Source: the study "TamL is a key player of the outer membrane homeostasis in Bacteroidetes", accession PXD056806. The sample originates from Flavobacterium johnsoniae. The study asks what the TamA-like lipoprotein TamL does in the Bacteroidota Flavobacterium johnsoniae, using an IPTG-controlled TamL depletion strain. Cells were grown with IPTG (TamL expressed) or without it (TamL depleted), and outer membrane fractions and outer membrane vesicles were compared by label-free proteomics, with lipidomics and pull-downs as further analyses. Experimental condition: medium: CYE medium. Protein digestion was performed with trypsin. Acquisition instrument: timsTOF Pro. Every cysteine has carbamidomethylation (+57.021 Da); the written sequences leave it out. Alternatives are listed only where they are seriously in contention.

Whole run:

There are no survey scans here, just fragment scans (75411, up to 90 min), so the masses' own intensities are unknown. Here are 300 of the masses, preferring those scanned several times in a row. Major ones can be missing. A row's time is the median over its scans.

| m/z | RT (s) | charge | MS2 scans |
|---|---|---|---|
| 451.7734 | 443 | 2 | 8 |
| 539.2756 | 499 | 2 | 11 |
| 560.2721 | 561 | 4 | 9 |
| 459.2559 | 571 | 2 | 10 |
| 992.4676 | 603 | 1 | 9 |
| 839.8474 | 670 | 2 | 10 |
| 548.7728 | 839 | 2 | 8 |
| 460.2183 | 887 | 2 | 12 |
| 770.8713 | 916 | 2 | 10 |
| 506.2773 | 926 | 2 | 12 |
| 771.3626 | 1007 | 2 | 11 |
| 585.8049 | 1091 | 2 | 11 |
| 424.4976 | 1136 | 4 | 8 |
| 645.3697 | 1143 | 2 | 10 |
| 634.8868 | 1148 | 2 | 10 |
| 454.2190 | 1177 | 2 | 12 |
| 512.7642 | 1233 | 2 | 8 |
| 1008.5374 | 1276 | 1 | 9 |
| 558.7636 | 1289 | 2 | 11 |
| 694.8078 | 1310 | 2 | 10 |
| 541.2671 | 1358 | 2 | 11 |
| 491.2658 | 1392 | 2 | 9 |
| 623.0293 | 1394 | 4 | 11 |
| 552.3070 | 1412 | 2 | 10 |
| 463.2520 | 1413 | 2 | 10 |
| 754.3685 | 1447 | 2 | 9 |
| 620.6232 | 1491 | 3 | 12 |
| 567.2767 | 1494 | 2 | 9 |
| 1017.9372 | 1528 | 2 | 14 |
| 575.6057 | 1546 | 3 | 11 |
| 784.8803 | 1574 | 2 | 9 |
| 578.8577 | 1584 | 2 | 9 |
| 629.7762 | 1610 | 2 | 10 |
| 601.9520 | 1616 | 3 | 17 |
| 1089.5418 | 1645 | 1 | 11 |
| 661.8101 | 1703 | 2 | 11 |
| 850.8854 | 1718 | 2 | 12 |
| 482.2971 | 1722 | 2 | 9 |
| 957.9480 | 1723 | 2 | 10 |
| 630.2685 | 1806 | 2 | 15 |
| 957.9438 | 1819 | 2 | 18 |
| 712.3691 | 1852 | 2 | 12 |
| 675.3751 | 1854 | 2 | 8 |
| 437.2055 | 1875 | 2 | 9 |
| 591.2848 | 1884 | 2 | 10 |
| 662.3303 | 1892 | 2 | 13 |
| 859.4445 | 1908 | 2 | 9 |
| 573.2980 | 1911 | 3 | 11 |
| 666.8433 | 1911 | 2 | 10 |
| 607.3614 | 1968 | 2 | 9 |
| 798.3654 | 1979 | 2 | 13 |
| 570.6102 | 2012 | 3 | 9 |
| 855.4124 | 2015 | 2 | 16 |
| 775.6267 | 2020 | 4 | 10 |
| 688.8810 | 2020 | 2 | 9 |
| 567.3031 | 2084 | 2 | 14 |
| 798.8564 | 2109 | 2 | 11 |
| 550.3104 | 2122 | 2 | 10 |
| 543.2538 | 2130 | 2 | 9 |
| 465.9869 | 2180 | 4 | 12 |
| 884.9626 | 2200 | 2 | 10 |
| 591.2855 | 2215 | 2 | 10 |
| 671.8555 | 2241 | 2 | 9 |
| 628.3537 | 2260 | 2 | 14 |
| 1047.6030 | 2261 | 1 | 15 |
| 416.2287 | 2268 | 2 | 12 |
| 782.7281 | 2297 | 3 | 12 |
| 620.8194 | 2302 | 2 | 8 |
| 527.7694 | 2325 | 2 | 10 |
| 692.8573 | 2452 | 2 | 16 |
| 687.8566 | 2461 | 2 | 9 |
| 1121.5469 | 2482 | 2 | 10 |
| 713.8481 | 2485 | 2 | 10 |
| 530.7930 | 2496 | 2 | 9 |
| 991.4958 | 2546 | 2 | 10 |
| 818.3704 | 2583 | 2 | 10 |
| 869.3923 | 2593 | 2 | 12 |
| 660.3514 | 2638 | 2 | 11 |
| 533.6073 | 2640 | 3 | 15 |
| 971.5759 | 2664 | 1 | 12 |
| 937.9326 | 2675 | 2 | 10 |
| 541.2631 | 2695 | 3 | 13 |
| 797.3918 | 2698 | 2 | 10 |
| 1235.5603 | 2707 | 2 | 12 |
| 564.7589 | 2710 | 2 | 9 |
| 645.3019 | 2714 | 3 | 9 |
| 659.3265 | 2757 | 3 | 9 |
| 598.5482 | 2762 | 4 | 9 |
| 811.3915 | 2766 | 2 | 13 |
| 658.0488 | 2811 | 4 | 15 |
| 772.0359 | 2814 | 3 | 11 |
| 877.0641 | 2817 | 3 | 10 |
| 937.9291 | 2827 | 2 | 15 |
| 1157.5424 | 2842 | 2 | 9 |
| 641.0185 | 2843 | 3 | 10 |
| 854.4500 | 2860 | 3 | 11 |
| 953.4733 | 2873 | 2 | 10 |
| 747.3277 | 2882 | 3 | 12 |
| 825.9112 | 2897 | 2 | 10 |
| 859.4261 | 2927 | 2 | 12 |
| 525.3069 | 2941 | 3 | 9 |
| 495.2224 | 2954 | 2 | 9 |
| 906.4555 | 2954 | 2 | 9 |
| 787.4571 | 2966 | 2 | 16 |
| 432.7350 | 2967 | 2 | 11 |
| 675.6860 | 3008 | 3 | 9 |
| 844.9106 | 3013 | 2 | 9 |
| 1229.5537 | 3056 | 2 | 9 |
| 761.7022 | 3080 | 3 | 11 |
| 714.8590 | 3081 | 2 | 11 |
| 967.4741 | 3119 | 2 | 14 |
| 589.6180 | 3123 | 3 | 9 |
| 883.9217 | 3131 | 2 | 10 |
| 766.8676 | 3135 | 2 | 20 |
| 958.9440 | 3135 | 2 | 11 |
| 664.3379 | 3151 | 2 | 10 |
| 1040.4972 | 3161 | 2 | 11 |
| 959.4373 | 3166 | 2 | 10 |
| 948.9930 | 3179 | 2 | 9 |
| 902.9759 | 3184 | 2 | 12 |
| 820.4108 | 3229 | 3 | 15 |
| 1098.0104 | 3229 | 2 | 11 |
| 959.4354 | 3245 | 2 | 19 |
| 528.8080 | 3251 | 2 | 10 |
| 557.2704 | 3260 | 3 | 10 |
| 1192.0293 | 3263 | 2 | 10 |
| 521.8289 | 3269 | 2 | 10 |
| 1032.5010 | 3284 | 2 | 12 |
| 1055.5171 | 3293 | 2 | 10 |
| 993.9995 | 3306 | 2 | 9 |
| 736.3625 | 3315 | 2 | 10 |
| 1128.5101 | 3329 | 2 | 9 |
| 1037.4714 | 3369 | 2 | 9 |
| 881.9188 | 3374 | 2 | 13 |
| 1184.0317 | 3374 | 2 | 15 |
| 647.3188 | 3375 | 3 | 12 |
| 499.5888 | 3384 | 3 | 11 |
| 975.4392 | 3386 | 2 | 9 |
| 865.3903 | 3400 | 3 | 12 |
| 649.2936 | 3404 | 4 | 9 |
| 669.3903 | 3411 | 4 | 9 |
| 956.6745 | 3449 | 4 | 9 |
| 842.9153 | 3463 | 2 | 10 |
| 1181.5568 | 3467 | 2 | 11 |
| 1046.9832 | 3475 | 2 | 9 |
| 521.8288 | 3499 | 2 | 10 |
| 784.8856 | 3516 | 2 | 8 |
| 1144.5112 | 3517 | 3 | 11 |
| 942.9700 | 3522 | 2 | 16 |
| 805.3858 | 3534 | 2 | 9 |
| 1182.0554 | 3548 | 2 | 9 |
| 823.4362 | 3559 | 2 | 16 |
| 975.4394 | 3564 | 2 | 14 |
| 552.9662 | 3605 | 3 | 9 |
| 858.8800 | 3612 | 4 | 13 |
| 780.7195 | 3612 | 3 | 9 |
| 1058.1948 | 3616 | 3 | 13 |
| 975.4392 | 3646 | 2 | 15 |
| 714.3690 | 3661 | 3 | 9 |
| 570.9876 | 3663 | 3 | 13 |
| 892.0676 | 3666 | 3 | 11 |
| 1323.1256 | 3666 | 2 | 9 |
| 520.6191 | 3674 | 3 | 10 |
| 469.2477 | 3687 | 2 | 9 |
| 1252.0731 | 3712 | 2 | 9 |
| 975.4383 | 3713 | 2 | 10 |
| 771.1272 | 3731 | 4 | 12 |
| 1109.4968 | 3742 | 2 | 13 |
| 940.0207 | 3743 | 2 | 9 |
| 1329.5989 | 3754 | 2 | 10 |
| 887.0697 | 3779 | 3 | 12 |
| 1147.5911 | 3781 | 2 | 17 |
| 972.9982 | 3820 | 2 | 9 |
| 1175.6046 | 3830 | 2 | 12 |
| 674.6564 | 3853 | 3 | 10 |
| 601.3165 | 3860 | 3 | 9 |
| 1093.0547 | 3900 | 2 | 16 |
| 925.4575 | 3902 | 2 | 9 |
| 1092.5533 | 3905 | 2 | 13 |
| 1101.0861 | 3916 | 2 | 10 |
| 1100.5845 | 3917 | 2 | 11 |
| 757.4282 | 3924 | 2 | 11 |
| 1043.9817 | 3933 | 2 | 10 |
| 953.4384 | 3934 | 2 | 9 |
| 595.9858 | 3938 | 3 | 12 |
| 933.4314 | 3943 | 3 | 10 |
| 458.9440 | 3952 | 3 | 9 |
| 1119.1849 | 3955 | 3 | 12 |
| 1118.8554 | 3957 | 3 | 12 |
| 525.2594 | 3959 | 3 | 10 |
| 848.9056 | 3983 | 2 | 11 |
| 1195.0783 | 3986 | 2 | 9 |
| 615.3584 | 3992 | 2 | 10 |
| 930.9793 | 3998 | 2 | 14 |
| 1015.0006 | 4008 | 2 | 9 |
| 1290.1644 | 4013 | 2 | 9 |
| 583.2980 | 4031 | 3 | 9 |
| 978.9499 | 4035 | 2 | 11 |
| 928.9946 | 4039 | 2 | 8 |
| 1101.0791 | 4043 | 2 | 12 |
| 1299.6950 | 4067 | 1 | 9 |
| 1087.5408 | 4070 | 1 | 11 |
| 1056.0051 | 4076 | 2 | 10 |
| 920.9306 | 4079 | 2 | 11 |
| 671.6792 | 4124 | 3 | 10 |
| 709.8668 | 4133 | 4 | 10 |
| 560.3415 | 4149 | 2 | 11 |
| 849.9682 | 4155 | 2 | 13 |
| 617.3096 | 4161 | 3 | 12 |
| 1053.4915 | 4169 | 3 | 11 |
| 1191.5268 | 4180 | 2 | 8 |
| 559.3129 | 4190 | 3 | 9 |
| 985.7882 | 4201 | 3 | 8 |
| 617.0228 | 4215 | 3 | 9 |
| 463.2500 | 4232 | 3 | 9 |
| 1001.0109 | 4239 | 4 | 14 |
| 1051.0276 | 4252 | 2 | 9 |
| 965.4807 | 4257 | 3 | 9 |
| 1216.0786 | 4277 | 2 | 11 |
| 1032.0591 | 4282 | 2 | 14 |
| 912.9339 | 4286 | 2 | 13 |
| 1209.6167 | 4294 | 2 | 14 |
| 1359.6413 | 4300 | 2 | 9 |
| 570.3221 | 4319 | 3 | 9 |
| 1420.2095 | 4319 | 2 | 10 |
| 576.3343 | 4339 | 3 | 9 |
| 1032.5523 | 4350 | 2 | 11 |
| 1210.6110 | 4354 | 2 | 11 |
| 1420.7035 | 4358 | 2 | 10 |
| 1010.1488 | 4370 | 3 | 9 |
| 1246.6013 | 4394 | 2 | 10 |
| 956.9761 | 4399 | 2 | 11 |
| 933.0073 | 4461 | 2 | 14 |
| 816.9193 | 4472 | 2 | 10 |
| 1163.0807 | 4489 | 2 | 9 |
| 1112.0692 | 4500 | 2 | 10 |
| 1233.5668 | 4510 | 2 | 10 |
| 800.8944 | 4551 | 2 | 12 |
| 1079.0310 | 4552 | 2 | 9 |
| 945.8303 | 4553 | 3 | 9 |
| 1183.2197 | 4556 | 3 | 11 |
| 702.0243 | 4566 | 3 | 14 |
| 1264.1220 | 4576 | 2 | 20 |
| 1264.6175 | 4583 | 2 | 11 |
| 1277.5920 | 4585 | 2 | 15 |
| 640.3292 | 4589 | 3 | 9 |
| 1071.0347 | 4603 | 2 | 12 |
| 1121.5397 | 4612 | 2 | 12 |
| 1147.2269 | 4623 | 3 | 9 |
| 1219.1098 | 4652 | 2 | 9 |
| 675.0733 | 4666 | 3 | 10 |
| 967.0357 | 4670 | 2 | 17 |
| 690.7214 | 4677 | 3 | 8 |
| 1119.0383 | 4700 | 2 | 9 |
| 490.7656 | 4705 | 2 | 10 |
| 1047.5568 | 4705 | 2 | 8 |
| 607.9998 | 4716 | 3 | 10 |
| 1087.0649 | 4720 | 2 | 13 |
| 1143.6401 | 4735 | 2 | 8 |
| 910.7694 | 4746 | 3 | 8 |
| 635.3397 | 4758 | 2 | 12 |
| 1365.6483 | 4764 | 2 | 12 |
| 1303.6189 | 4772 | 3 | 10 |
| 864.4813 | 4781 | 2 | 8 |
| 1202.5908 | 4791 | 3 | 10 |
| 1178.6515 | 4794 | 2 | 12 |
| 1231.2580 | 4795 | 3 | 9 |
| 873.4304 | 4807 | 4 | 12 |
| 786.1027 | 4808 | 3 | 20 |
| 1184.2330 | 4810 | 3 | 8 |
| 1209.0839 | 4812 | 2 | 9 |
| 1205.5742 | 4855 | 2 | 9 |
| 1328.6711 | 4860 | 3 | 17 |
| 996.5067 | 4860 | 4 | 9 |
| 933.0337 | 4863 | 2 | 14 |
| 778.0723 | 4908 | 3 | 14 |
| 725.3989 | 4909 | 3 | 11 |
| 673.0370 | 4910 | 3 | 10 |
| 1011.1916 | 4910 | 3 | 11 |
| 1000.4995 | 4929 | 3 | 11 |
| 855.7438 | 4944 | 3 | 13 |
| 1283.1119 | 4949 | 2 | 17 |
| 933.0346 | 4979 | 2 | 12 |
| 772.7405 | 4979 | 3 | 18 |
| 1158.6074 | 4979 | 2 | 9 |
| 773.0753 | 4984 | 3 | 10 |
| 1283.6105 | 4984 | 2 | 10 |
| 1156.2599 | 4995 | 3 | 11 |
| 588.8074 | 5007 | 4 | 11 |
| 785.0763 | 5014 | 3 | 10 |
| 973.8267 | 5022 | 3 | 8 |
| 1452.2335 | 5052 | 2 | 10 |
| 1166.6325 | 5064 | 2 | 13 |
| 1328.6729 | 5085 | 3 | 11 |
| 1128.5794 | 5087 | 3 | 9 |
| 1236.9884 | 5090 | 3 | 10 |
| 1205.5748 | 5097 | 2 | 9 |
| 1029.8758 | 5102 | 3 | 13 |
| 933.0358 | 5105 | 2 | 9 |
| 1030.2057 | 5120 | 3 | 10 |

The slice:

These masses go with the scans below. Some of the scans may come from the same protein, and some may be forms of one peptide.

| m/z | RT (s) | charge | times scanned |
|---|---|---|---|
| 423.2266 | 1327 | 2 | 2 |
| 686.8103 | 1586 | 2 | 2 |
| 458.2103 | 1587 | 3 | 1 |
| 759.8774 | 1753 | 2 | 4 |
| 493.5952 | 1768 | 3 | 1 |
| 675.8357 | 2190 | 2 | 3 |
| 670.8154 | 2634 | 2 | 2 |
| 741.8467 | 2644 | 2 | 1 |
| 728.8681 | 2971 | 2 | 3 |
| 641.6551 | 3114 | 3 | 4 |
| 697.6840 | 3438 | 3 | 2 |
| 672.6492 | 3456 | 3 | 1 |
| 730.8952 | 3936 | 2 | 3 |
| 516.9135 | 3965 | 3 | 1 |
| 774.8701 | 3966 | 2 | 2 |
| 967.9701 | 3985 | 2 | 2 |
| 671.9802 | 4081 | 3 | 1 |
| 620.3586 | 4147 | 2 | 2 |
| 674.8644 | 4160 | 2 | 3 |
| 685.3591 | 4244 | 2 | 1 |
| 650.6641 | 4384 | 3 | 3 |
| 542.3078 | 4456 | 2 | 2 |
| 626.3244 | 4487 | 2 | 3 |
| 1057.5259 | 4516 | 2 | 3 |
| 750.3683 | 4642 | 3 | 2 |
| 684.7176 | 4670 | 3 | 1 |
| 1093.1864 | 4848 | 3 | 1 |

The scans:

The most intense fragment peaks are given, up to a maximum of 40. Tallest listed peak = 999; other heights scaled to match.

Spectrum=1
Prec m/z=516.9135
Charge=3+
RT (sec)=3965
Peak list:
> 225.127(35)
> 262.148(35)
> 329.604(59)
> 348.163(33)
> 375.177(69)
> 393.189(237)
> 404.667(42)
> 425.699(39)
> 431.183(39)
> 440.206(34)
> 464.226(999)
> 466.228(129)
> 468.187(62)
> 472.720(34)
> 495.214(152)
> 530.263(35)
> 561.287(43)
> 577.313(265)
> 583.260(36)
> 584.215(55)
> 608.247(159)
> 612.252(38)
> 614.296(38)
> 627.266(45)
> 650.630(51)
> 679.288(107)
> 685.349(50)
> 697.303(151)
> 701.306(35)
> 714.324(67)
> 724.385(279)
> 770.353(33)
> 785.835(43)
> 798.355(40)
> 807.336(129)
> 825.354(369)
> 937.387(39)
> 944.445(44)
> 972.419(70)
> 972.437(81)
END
Interpretation: ELDHMAQFLAMSR
Reliability: 99%
Alternatives: none
Source protein: Xylose isomerase (xylA, A5FID3)
Fragment ions: 464.226 [y4], 825.354 [b7], 724.385 [y6], 577.313 [y5], 393.189 [y3], 608.247 [b5-18], 495.214 [b4], 697.303 [b6], 807.336 [b7-18], 679.288 [b6-18], 972.419 [b8], 375.177 [y3-18], 404.667 [b7-17(2+)], 262.148 [y2], 225.127 [b2-18]

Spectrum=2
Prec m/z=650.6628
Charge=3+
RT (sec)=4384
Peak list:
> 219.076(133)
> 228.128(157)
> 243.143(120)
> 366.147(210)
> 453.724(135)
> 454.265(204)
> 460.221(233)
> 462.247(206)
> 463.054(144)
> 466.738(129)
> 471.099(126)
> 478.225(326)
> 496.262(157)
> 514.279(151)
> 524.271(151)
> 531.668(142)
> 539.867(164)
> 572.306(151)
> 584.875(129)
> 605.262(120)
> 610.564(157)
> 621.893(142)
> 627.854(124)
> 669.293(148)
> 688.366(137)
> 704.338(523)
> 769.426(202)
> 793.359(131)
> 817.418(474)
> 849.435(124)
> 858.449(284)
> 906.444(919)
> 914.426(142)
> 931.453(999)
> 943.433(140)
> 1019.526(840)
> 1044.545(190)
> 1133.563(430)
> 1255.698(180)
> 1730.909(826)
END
Interpretation: SMFSKDPIINLENWQK
Reliability: 99%
Alternatives: none
Source protein: Probable protein-translocating porin PorT (SAMN05444388_101475, A0A1M6QV27)
Fragment ions: 931.453 [y7], 906.444 [b8], 1019.526 [b9], 704.338 [y5], 817.418 [y6], 1133.563 [b10], 366.147 [b3], 454.265 [internal-KDPI], 1044.545 [y8], 914.426 [y7-17], 453.724 [b8(2+)], 219.076 [b2], 793.359 [b7], 627.854 [y10(2+)]

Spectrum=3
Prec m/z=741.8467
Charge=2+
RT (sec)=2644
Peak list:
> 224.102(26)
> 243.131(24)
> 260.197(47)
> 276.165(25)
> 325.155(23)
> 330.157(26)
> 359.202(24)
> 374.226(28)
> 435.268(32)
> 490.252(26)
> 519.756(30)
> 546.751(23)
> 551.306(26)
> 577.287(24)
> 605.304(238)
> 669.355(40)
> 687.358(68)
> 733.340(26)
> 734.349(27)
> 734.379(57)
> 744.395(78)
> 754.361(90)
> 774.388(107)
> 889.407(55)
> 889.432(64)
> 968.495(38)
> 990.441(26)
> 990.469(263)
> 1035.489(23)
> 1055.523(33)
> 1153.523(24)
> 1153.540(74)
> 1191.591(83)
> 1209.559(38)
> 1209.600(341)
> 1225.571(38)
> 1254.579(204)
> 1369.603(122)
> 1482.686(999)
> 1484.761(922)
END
Interpretation: IDTYTDSHDIFR
Reliability: 99%
Alternatives: none
Source protein: Acyl carrier protein phosphodiesterase (Fjoh_4505, A5FBB0)
Fragment ions: 1482.686 [parent], 990.469 [y8], 1254.579 [y10], 1369.603 [y11], 774.388 [y6], 687.358 [y5], 889.407 [y7], 669.355 [y5-18], 435.268 [y3], 733.340 [parent-17(2+)], 1153.523 [y9]

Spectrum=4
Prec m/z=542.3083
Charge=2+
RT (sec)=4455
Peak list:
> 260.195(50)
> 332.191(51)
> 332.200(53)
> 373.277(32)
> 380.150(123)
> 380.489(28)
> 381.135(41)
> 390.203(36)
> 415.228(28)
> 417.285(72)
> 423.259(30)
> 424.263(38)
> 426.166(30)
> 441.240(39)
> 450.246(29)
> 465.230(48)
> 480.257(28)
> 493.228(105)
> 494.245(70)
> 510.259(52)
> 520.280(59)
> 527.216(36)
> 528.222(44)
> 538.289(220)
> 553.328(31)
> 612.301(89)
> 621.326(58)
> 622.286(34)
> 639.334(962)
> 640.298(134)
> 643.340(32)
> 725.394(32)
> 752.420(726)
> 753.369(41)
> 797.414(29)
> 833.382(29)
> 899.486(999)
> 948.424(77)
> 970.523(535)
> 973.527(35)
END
Interpretation: LAFITDYLK
Reliability: 99%
Alternatives: none
Source protein: Xylose isomerase (xylA, A5FID3)
Fragment ions: 899.486 [y7], 639.334 [y5], 752.420 [y6], 970.523 [y8], 538.289 [y4], 493.228 [internal-ITDY], 520.280 [y4-18], 621.326 [y5-18], 332.200 [b3], 260.195 [y2], 441.240 [y7-18(2+)], 643.340 [b6-18], 423.259 [y3], 450.246 [y7(2+)]

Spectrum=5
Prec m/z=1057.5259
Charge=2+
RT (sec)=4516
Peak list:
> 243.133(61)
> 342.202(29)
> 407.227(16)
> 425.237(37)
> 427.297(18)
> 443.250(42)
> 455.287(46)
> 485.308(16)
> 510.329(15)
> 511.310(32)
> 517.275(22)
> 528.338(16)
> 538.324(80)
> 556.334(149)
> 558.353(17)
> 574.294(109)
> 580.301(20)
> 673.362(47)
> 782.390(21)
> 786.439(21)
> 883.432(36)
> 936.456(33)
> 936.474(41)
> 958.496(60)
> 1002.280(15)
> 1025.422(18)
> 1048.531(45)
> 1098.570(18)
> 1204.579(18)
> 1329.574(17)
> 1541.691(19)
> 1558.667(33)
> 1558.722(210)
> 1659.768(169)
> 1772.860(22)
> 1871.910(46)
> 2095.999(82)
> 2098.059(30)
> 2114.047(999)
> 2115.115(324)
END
Interpretation: IEVITPEENMGDIVGDLNR
Reliability: 99%
Alternatives: none
Source protein: Elongation factor G (fusA, A0A1M5L9A9)
Fragment ions: 2114.047 [parent], 1558.722 [y14], 1659.768 [y15], 556.334 [b5], 574.294 [y5], 538.324 [b5-18], 243.133 [b2], 958.496 [y9], 673.362 [y6], 1871.910 [y17], 455.287 [b4], 1048.531 [parent-18(2+)], 443.250 [internal-EVIT], 936.456 [y17(2+)], 342.202 [b3], 517.275 [y4], 1772.860 [y16], 786.439 [y7], 1541.691 [y14-17], 528.338 [a5]

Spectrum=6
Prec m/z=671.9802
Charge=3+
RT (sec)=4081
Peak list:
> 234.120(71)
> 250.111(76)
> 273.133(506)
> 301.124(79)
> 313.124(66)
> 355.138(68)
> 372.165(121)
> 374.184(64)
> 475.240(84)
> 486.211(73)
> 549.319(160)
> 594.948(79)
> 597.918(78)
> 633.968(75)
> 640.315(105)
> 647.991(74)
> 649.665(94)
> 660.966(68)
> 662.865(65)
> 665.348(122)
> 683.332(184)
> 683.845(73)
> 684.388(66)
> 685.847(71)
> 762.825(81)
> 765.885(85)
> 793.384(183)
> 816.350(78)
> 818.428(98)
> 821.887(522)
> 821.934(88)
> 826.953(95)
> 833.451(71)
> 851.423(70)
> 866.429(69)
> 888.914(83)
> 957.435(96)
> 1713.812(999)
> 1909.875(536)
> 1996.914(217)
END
Interpretation: NWANYSDEKLEDFINR
Reliability: 90%
Alternatives: none
Source protein: Acyl carrier protein phosphodiesterase (Fjoh_4505, A5FBB0)
Fragment ions: 1713.812 [y14], 821.887 [y13(2+)], 273.133 [a2], 683.332 [y11(2+)], 793.384 [y6], 549.319 [y4], 372.165 [b3], 301.124 [b2], 633.968 [y15(3+)], 486.211 [b4], 355.138 [b3-17]

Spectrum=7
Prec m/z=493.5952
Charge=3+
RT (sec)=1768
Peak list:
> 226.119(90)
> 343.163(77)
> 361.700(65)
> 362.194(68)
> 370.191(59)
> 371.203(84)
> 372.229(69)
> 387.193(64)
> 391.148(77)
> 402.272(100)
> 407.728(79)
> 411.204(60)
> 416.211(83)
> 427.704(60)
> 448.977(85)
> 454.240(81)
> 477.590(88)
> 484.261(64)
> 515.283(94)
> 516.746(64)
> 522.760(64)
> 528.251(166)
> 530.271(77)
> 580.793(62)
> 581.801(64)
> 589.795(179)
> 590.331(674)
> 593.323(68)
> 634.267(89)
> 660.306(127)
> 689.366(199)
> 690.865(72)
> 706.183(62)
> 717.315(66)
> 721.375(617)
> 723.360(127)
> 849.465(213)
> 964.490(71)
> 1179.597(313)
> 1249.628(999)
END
Interpretation: TKADVDKMGMALAK
Reliability: 99%
Alternatives: none
Source protein: Elongation factor G (fusA, A0A1M5L9A9)
Fragment ions: 1249.628 [y12], 590.331 [y6], 721.375 [y7], 849.465 [y8], 689.366 [y13(2+)], 589.795 [y11(2+)], 402.272 [y4], 515.283 [b5], 416.211 [b4], 391.148 [internal-MGMA], 964.490 [y9], 580.793 [y11-18(2+)]

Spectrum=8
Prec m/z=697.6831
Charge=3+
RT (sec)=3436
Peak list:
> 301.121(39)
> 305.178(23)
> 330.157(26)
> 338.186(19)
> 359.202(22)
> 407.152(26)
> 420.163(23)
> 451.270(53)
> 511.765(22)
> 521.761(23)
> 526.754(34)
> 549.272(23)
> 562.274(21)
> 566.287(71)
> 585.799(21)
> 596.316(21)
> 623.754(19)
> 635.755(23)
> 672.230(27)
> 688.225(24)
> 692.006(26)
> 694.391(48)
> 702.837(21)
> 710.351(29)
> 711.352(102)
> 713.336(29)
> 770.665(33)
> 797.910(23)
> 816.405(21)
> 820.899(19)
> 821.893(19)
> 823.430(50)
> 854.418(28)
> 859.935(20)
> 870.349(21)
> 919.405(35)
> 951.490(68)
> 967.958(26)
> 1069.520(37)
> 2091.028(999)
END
Interpretation: RDLYYPNFAQEKDYLR
Reliability: 99%
Alternatives: none
Source protein: Probable protein-translocating porin PorT (SAMN05444388_101475, A0A1M6QV27)
Fragment ions: 2091.028 [parent], 711.352 [b5], 566.287 [y4], 951.490 [y7], 451.270 [y3], 823.430 [y6], 694.391 [y5], 1069.520 [b8], 526.754 [b8-17(2+)], 692.006 [parent-17(3+)], 967.958 [y15(2+)], 549.272 [y4-17], 511.765 [y8(2+)], 562.274 [b9-17(2+)], 820.899 [b13(2+)]

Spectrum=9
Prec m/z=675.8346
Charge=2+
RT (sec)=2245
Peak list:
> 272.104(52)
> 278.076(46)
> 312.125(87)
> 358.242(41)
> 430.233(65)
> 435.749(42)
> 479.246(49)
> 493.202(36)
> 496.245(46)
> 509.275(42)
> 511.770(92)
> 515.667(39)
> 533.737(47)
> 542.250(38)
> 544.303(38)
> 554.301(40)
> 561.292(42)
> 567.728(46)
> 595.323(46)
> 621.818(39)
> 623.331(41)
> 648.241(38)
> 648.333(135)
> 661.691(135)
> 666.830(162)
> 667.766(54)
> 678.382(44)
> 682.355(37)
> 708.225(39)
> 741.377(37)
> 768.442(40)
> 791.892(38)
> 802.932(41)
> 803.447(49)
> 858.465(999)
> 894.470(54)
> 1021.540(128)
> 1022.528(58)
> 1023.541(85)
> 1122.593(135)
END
Interpretation: NNTYPLSVSAER
Reliability: 90%
Alternatives: none
Source protein: argininosuccinate synthase (Fjoh_3435, A5FEC7)
Fragment ions: 858.465 [y8], 666.830 [parent-18(2+)], 648.333 [y6], 1122.593 [y10], 1021.540 [y9], 312.125 [b3-18], 561.292 [y5], 493.202 [b4]

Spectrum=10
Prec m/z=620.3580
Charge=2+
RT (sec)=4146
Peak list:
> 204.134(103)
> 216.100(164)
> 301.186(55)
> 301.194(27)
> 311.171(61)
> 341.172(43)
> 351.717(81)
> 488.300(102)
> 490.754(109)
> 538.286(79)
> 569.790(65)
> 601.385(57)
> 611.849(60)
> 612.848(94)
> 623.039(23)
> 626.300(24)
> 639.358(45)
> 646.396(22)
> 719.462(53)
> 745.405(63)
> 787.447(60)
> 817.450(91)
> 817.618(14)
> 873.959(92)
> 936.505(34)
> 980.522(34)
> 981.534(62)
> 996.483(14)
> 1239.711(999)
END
Interpretation: RLAFITDYLK
Reliability: 99%
Alternatives: none
Source protein: Xylose isomerase (xylA, A5FID3)
Fragment ions: 1239.711 [parent], 488.300 [b4], 817.450 [b7], 351.717 [b6(2+)], 538.286 [y4], 311.171 [y5-18(2+)], 611.849 [parent-17(2+)], 601.385 [b5], 980.522 [b8], 301.194 [b5(2+)]

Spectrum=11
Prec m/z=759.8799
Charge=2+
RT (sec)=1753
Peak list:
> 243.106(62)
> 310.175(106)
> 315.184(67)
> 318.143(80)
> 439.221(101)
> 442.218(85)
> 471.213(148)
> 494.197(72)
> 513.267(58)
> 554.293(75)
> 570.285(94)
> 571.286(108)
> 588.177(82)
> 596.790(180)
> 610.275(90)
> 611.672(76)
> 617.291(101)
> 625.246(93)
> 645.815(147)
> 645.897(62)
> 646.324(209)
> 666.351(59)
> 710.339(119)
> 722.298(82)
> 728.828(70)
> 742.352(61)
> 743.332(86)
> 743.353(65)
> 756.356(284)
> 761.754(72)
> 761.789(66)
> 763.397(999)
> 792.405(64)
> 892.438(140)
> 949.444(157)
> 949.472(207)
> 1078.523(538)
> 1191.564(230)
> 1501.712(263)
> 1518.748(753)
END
Interpretation: VEVNQGEPQVEYK
Reliability: 99%
Alternatives: none
Source protein: Elongation factor G (fusA, A0A1M5L9A9)
Fragment ions: 763.397 [y6], 1518.748 [parent], 756.356 [b7], 1191.564 [y10], 949.472 [y8], 645.815 [y11(2+)], 892.438 [y7], 710.339 [y12(2+)], 310.175 [y2], 439.221 [y3], 617.291 [internal-PQVEY], 570.285 [b5], 610.275 [b6-17], 243.106 [internal-NQ], 666.351 [y5]

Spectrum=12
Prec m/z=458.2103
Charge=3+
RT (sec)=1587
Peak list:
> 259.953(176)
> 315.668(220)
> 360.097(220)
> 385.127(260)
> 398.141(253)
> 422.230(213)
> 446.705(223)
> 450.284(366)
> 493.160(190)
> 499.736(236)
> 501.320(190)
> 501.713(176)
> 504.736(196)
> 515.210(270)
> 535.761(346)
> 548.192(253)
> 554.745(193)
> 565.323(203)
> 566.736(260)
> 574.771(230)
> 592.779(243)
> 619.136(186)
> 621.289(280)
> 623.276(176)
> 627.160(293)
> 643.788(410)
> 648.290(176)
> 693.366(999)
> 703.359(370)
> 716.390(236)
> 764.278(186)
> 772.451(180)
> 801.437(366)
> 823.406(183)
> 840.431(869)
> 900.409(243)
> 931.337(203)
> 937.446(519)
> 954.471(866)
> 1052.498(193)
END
Interpretation: STDDNFENKFR
Reliability: 99%
Alternatives: none
Source protein: Probable protein-translocating porin PorT (SAMN05444388_101475, A0A1M6QV27)
Fragment ions: 693.366 [y5], 840.431 [y6], 954.471 [y7], 937.446 [y7-17], 450.284 [y3], 592.779 [y9(2+)], 1052.498 [y8-17], 823.406 [y6-17]

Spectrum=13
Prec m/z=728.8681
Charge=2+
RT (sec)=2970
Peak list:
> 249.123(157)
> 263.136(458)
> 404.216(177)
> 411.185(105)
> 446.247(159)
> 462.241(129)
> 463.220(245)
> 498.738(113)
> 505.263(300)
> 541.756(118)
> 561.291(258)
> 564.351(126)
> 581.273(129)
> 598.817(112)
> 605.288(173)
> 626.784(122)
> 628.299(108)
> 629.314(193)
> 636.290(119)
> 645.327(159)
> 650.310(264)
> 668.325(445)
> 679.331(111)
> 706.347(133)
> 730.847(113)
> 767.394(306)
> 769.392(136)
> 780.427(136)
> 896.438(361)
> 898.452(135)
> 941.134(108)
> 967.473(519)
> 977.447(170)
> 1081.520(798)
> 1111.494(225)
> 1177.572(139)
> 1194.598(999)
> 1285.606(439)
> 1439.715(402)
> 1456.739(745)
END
Interpretation: VYLNAEVYTGEAK
Reliability: 99%
Alternatives: none
Source protein: RagB/SusD domain protein (Fjoh_1212, A5FKM3)
Fragment ions: 1194.598 [y11], 1081.520 [y10], 1456.739 [parent], 967.473 [y9], 263.136 [b2], 668.325 [y6], 896.438 [y8], 767.394 [y7], 505.263 [y5], 650.310 [y6-18], 463.220 [internal-AEVY], 404.216 [y4], 1177.572 [y11-17], 679.331 [y12(2+)]

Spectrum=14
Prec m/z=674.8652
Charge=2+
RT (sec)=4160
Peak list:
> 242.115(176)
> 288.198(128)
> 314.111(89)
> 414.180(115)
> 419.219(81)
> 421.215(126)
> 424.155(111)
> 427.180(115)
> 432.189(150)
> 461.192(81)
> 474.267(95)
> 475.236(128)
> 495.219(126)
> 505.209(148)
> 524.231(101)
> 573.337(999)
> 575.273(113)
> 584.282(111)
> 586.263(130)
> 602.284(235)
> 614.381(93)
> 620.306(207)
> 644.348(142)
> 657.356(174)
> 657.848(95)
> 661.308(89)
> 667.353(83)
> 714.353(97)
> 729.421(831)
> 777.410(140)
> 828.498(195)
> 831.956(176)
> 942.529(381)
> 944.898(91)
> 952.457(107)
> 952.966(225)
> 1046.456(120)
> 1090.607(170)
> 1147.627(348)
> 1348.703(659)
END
Interpretation: TTGFNVGVVADLR
Reliability: 99%
Alternatives: none
Source protein: Probable protein-translocating porin PorT (SAMN05444388_101475, A0A1M6QV27)
Fragment ions: 573.337 [y5], 729.421 [y7], 942.529 [y9], 602.284 [b6-18], 620.306 [b6], 828.498 [y8], 242.115 [b3-18], 288.198 [y2], 474.267 [y4]

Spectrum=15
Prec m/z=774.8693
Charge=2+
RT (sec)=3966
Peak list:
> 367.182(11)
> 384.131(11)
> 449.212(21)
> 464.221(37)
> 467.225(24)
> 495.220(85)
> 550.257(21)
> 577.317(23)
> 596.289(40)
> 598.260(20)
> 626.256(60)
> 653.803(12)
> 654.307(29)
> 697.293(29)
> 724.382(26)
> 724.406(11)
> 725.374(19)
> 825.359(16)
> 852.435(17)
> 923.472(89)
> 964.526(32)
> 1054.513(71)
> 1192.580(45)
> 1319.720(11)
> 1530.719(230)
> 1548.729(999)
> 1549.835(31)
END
The same neutral mass as scan 1, in a different charge state and at about the same time. The peaks in common include that scan's b4, b6, b7, y4, y5 and y6.
Interpretation: ELDHMAQFLAMSR
Reliability: 99%
Alternatives: none
Source protein: Xylose isomerase (xylA, A5FID3)
Fragment ions: 1548.729 [parent], 923.472 [y8], 495.220 [b4], 1054.513 [y9], 626.256 [b5], 596.289 [y10(2+)], 464.221 [y4], 697.293 [b6], 724.382 [y6], 467.225 [a4], 577.317 [y5], 598.260 [a5], 852.435 [y7], 825.359 [b7], 653.803 [y11(2+)], 384.131 [internal-DHM]

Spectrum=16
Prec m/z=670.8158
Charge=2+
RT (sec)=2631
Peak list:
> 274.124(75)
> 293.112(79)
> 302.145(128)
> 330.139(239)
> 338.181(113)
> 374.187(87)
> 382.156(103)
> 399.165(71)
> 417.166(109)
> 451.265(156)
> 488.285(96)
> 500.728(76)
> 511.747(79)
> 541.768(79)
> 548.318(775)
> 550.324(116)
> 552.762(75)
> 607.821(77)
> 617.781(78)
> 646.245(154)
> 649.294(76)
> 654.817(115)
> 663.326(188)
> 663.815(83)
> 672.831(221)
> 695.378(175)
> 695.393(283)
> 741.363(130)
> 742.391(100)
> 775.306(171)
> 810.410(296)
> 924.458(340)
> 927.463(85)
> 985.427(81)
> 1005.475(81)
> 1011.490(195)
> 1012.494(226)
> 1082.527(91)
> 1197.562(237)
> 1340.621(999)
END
Interpretation: SGGGASNDFPIYR
Reliability: 99%
Alternatives: none
Source protein: RagB/SusD domain protein (Fjoh_1212, A5FKM3)
Fragment ions: 1340.621 [parent], 548.318 [y4], 924.458 [y7], 810.410 [y6], 695.393 [y5], 330.139 [b5], 1012.494 [y8+i], 1011.490 [y8], 775.306 [b9-18], 451.265 [y3], 646.245 [b8], 302.145 [a5], 338.181 [y2], 417.166 [b6], 1082.527 [y9], 985.427 [b11-18], 541.768 [y9(2+)], 399.165 [b6-18]

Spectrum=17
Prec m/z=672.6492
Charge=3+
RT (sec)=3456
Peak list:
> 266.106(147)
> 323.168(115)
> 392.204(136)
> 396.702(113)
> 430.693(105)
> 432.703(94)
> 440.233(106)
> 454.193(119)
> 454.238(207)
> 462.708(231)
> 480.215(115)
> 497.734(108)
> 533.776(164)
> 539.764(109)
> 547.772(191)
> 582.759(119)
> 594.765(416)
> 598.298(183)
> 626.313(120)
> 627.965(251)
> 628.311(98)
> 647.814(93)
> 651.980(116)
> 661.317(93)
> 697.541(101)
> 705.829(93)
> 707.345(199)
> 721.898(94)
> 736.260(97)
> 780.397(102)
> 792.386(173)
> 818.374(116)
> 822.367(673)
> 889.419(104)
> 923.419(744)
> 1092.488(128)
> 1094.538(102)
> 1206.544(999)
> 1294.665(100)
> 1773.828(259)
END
Interpretation: DKPIN(deam)GPSPWTDNIDSMK
Reliability: 85%
Alternatives: none of these, 15%
Source protein: Probable protein-translocating porin PorT (SAMN05444388_101475, A0A1M6QV27)
Fragment ions: 1206.544 [y10], 923.419 [y8], 822.367 [y7], 594.765 [y10-18(2+)], 454.238 [b9(2+)], 707.345 [y6], 792.386 [b8-18], 1092.488 [y9-17], 626.313 [b6], 323.168 [b3-18], 480.215 [y4], 396.702 [b8-18(2+)]

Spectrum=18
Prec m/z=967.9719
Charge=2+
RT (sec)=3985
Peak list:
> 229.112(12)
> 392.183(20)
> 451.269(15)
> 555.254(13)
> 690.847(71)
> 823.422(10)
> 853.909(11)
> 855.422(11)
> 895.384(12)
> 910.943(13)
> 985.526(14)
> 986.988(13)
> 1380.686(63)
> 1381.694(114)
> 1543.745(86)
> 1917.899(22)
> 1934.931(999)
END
Compared with scan 8, the neutral mass is about 156.10 Da lighter. Recurring here: scan 8's y3 and y6. Shifted by that mass: scan 8's b5 to 555.254 (b4 here).
Interpretation: DLYYPNFAQEKDYLR
Reliability: 90%
Alternatives: none
Source protein: Probable protein-translocating porin PorT (SAMN05444388_101475, A0A1M6QV27)
Fragment ions: 1934.931 [parent], 1543.745 [y12], 690.847 [y11(2+)], 1380.686 [y11], 392.183 [b3], 451.269 [y3], 555.254 [b4], 895.384 [b7-18], 853.909 [y13(2+)], 823.422 [y6]

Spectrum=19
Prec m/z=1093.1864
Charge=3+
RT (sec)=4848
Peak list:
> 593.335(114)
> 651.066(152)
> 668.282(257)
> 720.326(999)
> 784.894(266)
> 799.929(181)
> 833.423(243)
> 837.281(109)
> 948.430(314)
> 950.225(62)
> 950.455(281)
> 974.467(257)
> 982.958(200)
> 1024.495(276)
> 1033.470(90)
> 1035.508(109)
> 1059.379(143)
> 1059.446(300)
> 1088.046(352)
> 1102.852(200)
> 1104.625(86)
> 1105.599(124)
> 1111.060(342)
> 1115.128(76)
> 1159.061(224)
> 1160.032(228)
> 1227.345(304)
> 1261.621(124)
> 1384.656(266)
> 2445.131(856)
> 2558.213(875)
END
Interpretation: YQPDSFYGTPEGANIALASVYAEIPGDFER
Reliability: 60%
Alternatives: none of these, 40%
Source protein: RagB/SusD domain protein (Fjoh_1212, A5FKM3), if the peptide is right
Fragment ions: 720.326 [y6], 2558.213 [b24], 2445.131 [b23], 1059.446 [b9], 833.423 [y7], 1261.621 [y24-18(2+)]

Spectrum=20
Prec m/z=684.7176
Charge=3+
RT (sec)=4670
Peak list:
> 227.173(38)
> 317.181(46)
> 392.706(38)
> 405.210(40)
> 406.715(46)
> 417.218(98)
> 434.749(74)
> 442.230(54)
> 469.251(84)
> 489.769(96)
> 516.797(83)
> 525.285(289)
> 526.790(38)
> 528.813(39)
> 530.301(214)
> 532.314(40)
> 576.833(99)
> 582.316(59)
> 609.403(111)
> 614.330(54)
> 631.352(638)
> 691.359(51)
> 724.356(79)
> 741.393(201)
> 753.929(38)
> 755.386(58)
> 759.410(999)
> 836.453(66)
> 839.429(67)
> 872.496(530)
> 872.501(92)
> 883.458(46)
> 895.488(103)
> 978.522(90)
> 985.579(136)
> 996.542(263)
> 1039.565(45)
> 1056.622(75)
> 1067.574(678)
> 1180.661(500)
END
Interpretation: ALQDKEPLTALLQTLQNR
Reliability: 90%
Alternatives: none
Source protein: Dihydroorotate dehydrogenase (quinone) (pyrD, A5FHT2)
Fragment ions: 759.410 [y6], 1067.574 [b10], 631.352 [y5], 872.496 [y7], 1180.661 [b11], 525.285 [b10-18(2+)], 996.542 [b9], 530.301 [y4], 741.393 [y6-18], 985.579 [y8], 895.488 [b8], 417.218 [y3], 489.769 [b9-18(2+)], 978.522 [b9-18], 1056.622 [y9], 582.316 [b11-17(2+)], 614.330 [y5-17], 528.813 [y9(2+)]

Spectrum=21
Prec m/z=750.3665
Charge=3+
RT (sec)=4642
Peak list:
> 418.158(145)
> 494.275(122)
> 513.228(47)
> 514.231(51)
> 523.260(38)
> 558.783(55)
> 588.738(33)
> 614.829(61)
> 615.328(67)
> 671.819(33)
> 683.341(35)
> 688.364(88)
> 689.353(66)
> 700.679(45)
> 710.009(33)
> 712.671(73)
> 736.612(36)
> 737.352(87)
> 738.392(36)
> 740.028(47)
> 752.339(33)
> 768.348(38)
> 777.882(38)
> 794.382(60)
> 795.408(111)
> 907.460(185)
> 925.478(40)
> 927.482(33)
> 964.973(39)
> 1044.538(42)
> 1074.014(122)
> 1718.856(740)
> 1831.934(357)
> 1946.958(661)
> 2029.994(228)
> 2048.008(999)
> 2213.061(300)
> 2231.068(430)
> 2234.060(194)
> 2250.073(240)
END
Interpretation: NSTDLEDVFLAHIGGADTFAR
Reliability: 99%
Alternatives: none
Source protein: Xylose isomerase (xylA, A5FID3)
Fragment ions: 2048.008 [y19], 1718.856 [y16], 1946.958 [y18], 1831.934 [y17], 2029.994 [y19-18], 907.460 [y9], 418.158 [b4], 494.275 [y4], 795.408 [y15(2+)], 688.364 [y13(2+)], 737.352 [y7], 615.328 [y12(2+)+i], 614.829 [y12(2+)], 794.382 [y8], 513.228 [b5-18], 1044.538 [y10], 964.973 [y18-18(2+)], 683.341 [y19(3+)], 671.819 [b12(2+)]

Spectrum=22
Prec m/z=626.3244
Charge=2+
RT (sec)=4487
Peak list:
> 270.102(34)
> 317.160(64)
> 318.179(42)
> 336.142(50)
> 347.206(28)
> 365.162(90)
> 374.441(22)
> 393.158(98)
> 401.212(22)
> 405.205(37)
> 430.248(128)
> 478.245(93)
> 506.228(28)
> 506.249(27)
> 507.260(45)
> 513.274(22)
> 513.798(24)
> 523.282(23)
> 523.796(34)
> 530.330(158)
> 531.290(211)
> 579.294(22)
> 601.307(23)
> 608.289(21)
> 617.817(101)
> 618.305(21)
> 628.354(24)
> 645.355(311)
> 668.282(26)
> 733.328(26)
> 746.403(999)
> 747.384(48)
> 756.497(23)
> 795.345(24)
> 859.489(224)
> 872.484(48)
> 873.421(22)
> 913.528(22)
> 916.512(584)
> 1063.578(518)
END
Interpretation: GMFGITDELIR
Reliability: 99%
Alternatives: none
Source protein: Probable protein-translocating porin PorT (SAMN05444388_101475, A0A1M6QV27)
Fragment ions: 746.403 [y6], 916.512 [y8], 1063.578 [y9], 645.355 [y5], 859.489 [y7], 530.330 [y4], 430.248 [y7(2+)], 617.817 [parent-17(2+)], 393.158 [b4], 478.245 [a5], 365.162 [a4], 336.142 [b3], 318.179 [internal-FGI], 506.249 [b5], 523.282 [y9-18(2+)]

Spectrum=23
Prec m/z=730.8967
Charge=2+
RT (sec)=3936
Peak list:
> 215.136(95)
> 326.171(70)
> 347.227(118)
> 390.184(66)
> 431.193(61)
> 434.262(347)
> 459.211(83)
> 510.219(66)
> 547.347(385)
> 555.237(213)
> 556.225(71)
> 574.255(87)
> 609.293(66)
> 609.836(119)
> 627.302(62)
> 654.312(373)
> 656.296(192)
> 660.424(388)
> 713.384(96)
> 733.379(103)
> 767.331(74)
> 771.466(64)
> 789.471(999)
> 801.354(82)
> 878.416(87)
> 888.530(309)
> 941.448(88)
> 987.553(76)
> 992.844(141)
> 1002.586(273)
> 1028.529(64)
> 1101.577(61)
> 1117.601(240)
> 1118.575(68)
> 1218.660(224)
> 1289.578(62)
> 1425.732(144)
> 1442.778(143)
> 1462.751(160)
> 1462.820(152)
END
Interpretation: ELTDNVELLSVTK
Reliability: 99%
Alternatives: none
Source protein: RagB/SusD domain protein (Fjoh_1212, A5FKM3)
Fragment ions: 789.471 [y7], 660.424 [y6], 547.347 [y5], 654.312 [b6-18], 434.262 [y4], 888.530 [y8], 1002.586 [y9], 1117.601 [y10], 1218.660 [y11], 555.237 [b5-18], 609.836 [y11(2+)], 347.227 [y3], 215.136 [a2], 459.211 [b4], 801.354 [b7], 556.225 [b5-17], 326.171 [b3-18], 771.466 [y7-18]

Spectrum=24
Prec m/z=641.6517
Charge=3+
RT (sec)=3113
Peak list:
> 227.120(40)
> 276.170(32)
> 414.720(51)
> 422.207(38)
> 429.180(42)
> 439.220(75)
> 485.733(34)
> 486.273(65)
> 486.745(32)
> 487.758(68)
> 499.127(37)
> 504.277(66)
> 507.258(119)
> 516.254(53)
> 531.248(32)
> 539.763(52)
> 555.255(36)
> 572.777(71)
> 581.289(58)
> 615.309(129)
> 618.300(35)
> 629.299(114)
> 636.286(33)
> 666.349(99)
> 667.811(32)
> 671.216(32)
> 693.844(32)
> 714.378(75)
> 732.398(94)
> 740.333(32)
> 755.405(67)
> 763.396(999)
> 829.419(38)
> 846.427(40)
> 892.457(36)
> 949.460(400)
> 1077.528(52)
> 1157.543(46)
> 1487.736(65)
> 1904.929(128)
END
Against scan 11, this peptide measures about 404.19 Da heavier. Shared peaks include that scan's y3, y5, y6, y7 and y8.
Interpretation: EFKVEVNQGEPQVEYK
Reliability: 99%
Alternatives: none
Source protein: Elongation factor G (fusA, A0A1M5L9A9)
Fragment ions: 763.396 [y6], 949.460 [y8], 615.309 [b5-18], 507.258 [b9-18(2+)], 629.299 [b11(2+)], 666.349 [y5], 732.398 [b6], 439.220 [y3], 714.378 [b6-18], 487.758 [b8(2+)], 504.277 [b4], 486.273 [b4-18], 516.254 [b9(2+)], 1077.528 [y9], 414.720 [b7-18(2+)], 846.427 [b7], 829.419 [b7-17], 892.457 [y7], 276.170 [internal-FK]

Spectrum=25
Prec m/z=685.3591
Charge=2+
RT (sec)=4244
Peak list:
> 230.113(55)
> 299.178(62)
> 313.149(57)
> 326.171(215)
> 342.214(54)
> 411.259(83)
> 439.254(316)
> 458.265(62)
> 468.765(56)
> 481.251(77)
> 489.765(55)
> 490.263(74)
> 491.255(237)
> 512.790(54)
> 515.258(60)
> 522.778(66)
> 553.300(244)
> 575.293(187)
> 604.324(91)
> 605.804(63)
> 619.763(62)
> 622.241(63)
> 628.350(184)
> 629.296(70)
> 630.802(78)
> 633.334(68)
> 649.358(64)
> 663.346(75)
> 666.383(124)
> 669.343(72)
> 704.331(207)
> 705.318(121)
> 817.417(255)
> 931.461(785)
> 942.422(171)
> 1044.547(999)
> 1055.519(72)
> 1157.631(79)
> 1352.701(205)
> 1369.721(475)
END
Relative to scan 2, the neutral mass is about 580.26 Da lighter. Shared peaks include scan 2's y5, y6, y7 and y8. Moved by the same mass: that scan's b9 to 439.254 (b4 here), b10 to 553.300 (b5 here).
Interpretation: DPIINLENWQK
Reliability: 99%
Alternatives: none
Source protein: Probable protein-translocating porin PorT (SAMN05444388_101475, A0A1M6QV27)
Fragment ions: 1044.547 [y8], 931.461 [y7], 439.254 [b4], 817.417 [y6], 553.300 [b5], 326.171 [b3], 704.331 [y5], 575.293 [y4], 666.383 [b6], 411.259 [a4], 1157.631 [y9], 522.778 [y8(2+)], 649.358 [b6-17]

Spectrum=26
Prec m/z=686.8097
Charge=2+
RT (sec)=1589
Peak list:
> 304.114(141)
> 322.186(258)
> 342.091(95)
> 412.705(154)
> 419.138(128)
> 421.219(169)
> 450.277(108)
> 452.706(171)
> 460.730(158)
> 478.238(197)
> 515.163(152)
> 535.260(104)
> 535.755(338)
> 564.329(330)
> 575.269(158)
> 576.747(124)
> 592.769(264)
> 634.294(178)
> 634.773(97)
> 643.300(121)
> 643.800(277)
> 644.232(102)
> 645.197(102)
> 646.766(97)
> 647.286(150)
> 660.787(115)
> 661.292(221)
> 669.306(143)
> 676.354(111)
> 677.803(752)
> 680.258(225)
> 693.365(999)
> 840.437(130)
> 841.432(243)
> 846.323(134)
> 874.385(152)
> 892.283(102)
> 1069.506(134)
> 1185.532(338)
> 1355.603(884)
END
Same neutral mass as scan 12, in a different charge state and at about the same time. The peaks in common include scan 12's y3, y5, y6 and y9(2+).
Interpretation: STDDNFENKFR
Reliability: 99%
Alternatives: none
Source protein: Probable protein-translocating porin PorT (SAMN05444388_101475, A0A1M6QV27)
Fragment ions: 693.365 [y5], 677.803 [parent-18(2+)], 564.329 [y4], 592.769 [y9(2+)], 322.186 [y2], 680.258 [b6], 634.294 [y10-18(2+)], 515.163 [b5-18], 304.114 [b3], 1069.506 [y8], 840.437 [y6], 419.138 [b4], 643.300 [y10(2+)], 676.354 [y5-17], 450.277 [y3], 535.260 [y8(2+)], 634.773 [y10-17(2+)]

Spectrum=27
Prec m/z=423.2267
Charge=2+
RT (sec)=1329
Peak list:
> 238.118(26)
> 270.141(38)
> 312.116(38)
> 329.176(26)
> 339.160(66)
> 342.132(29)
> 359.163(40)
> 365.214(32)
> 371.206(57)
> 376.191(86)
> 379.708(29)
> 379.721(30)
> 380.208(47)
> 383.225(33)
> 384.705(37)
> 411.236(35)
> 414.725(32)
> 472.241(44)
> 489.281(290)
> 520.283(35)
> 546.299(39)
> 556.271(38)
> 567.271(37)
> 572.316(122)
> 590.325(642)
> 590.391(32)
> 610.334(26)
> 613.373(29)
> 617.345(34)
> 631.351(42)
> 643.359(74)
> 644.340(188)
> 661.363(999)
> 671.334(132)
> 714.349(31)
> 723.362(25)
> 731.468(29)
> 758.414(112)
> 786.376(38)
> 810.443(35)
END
Interpretation: no confident match

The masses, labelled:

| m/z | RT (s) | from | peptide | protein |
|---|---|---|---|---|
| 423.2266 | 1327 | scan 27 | no label | - |
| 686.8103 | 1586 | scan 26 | STDDNFENKFR | Probable protein-translocating porin PorT (A0A1M6QV27) |
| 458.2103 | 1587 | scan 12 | STDDNFENKFR | Probable protein-translocating porin PorT (A0A1M6QV27) |
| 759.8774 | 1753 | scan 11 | VEVNQGEPQVEYK | fusA |
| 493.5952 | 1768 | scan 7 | TKADVDKMGMALAK | fusA |
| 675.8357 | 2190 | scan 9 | NNTYPLSVSAER | argininosuccinate synthase (A5FEC7) |
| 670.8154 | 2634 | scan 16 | SGGGASNDFPIYR | RagB/SusD domain protein (A5FKM3) |
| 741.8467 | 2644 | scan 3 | IDTYTDSHDIFR | Acyl carrier protein phosphodiesterase (A5FBB0) |
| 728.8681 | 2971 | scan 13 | VYLNAEVYTGEAK | RagB/SusD domain protein (A5FKM3) |
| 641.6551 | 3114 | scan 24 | EFKVEVNQGEPQVEYK | fusA |
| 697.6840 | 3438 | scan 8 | RDLYYPNFAQEKDYLR | Probable protein-translocating porin PorT (A0A1M6QV27) |
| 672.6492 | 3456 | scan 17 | DKPIN(deam)GPSPWTDNIDSMK | Probable protein-translocating porin PorT (A0A1M6QV27) |
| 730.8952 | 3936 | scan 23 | ELTDNVELLSVTK | RagB/SusD domain protein (A5FKM3) |
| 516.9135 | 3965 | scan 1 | ELDHMAQFLAMSR | xylA |
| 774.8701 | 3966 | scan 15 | ELDHMAQFLAMSR | xylA |
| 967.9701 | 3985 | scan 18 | DLYYPNFAQEKDYLR | Probable protein-translocating porin PorT (A0A1M6QV27) |
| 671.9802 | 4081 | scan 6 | NWANYSDEKLEDFINR | Acyl carrier protein phosphodiesterase (A5FBB0) |
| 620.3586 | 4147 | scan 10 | RLAFITDYLK | xylA |
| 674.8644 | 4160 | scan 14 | TTGFNVGVVADLR | Probable protein-translocating porin PorT (A0A1M6QV27) |
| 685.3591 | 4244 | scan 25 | DPIINLENWQK | Probable protein-translocating porin PorT (A0A1M6QV27) |
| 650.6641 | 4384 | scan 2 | SMFSKDPIINLENWQK | Probable protein-translocating porin PorT (A0A1M6QV27) |
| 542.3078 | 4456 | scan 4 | LAFITDYLK | xylA |
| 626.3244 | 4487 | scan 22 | GMFGITDELIR | Probable protein-translocating porin PorT (A0A1M6QV27) |
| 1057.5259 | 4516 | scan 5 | IEVITPEENMGDIVGDLNR | fusA |
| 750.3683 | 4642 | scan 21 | NSTDLEDVFLAHIGGADTFAR | xylA |
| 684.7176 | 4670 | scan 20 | ALQDKEPLTALLQTLQNR | pyrD |
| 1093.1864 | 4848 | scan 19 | YQPDSFYGTPEGANIALASVYAEIPGDFER (uncertain) | RagB/SusD domain protein (A5FKM3), if the peptide is right |

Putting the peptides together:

- Scans 1, 4, 10, 15 and 21: 4 peptides of Xylose isomerase (xylA, A5FID3). These scans cover residues 123-132, 210-222 and 350-370 of its 441 residues.
- Scans 2, 8, 12, 14, 17, 18, 22, 25 and 26: 8 peptides of Probable protein-translocating porin PorT (SAMN05444388_101475, A0A1M6QV27). These scans cover residues 23-38, 71-83, 101-116, 159-169 and 198-226 of its 237 residues.
- Scans 3 and 6: 2 peptides of Acyl carrier protein phosphodiesterase (Fjoh_4505, A5FBB0). These scans cover residues 48-59 and 88-103 of its 194 residues.
- Scans 5, 7, 11 and 24: 4 peptides of Elongation factor G (fusA, A0A1M5L9A9). These scans cover residues 435-448, 487-502 and 631-649 of its 718 residues.
- Scans 13, 16 and 23: 3 peptides of RagB/SusD domain protein (Fjoh_1212, A5FKM3). These scans cover residues 195-207, 227-239 and 384-396 of its 502 residues. Scan 19 may belong here too.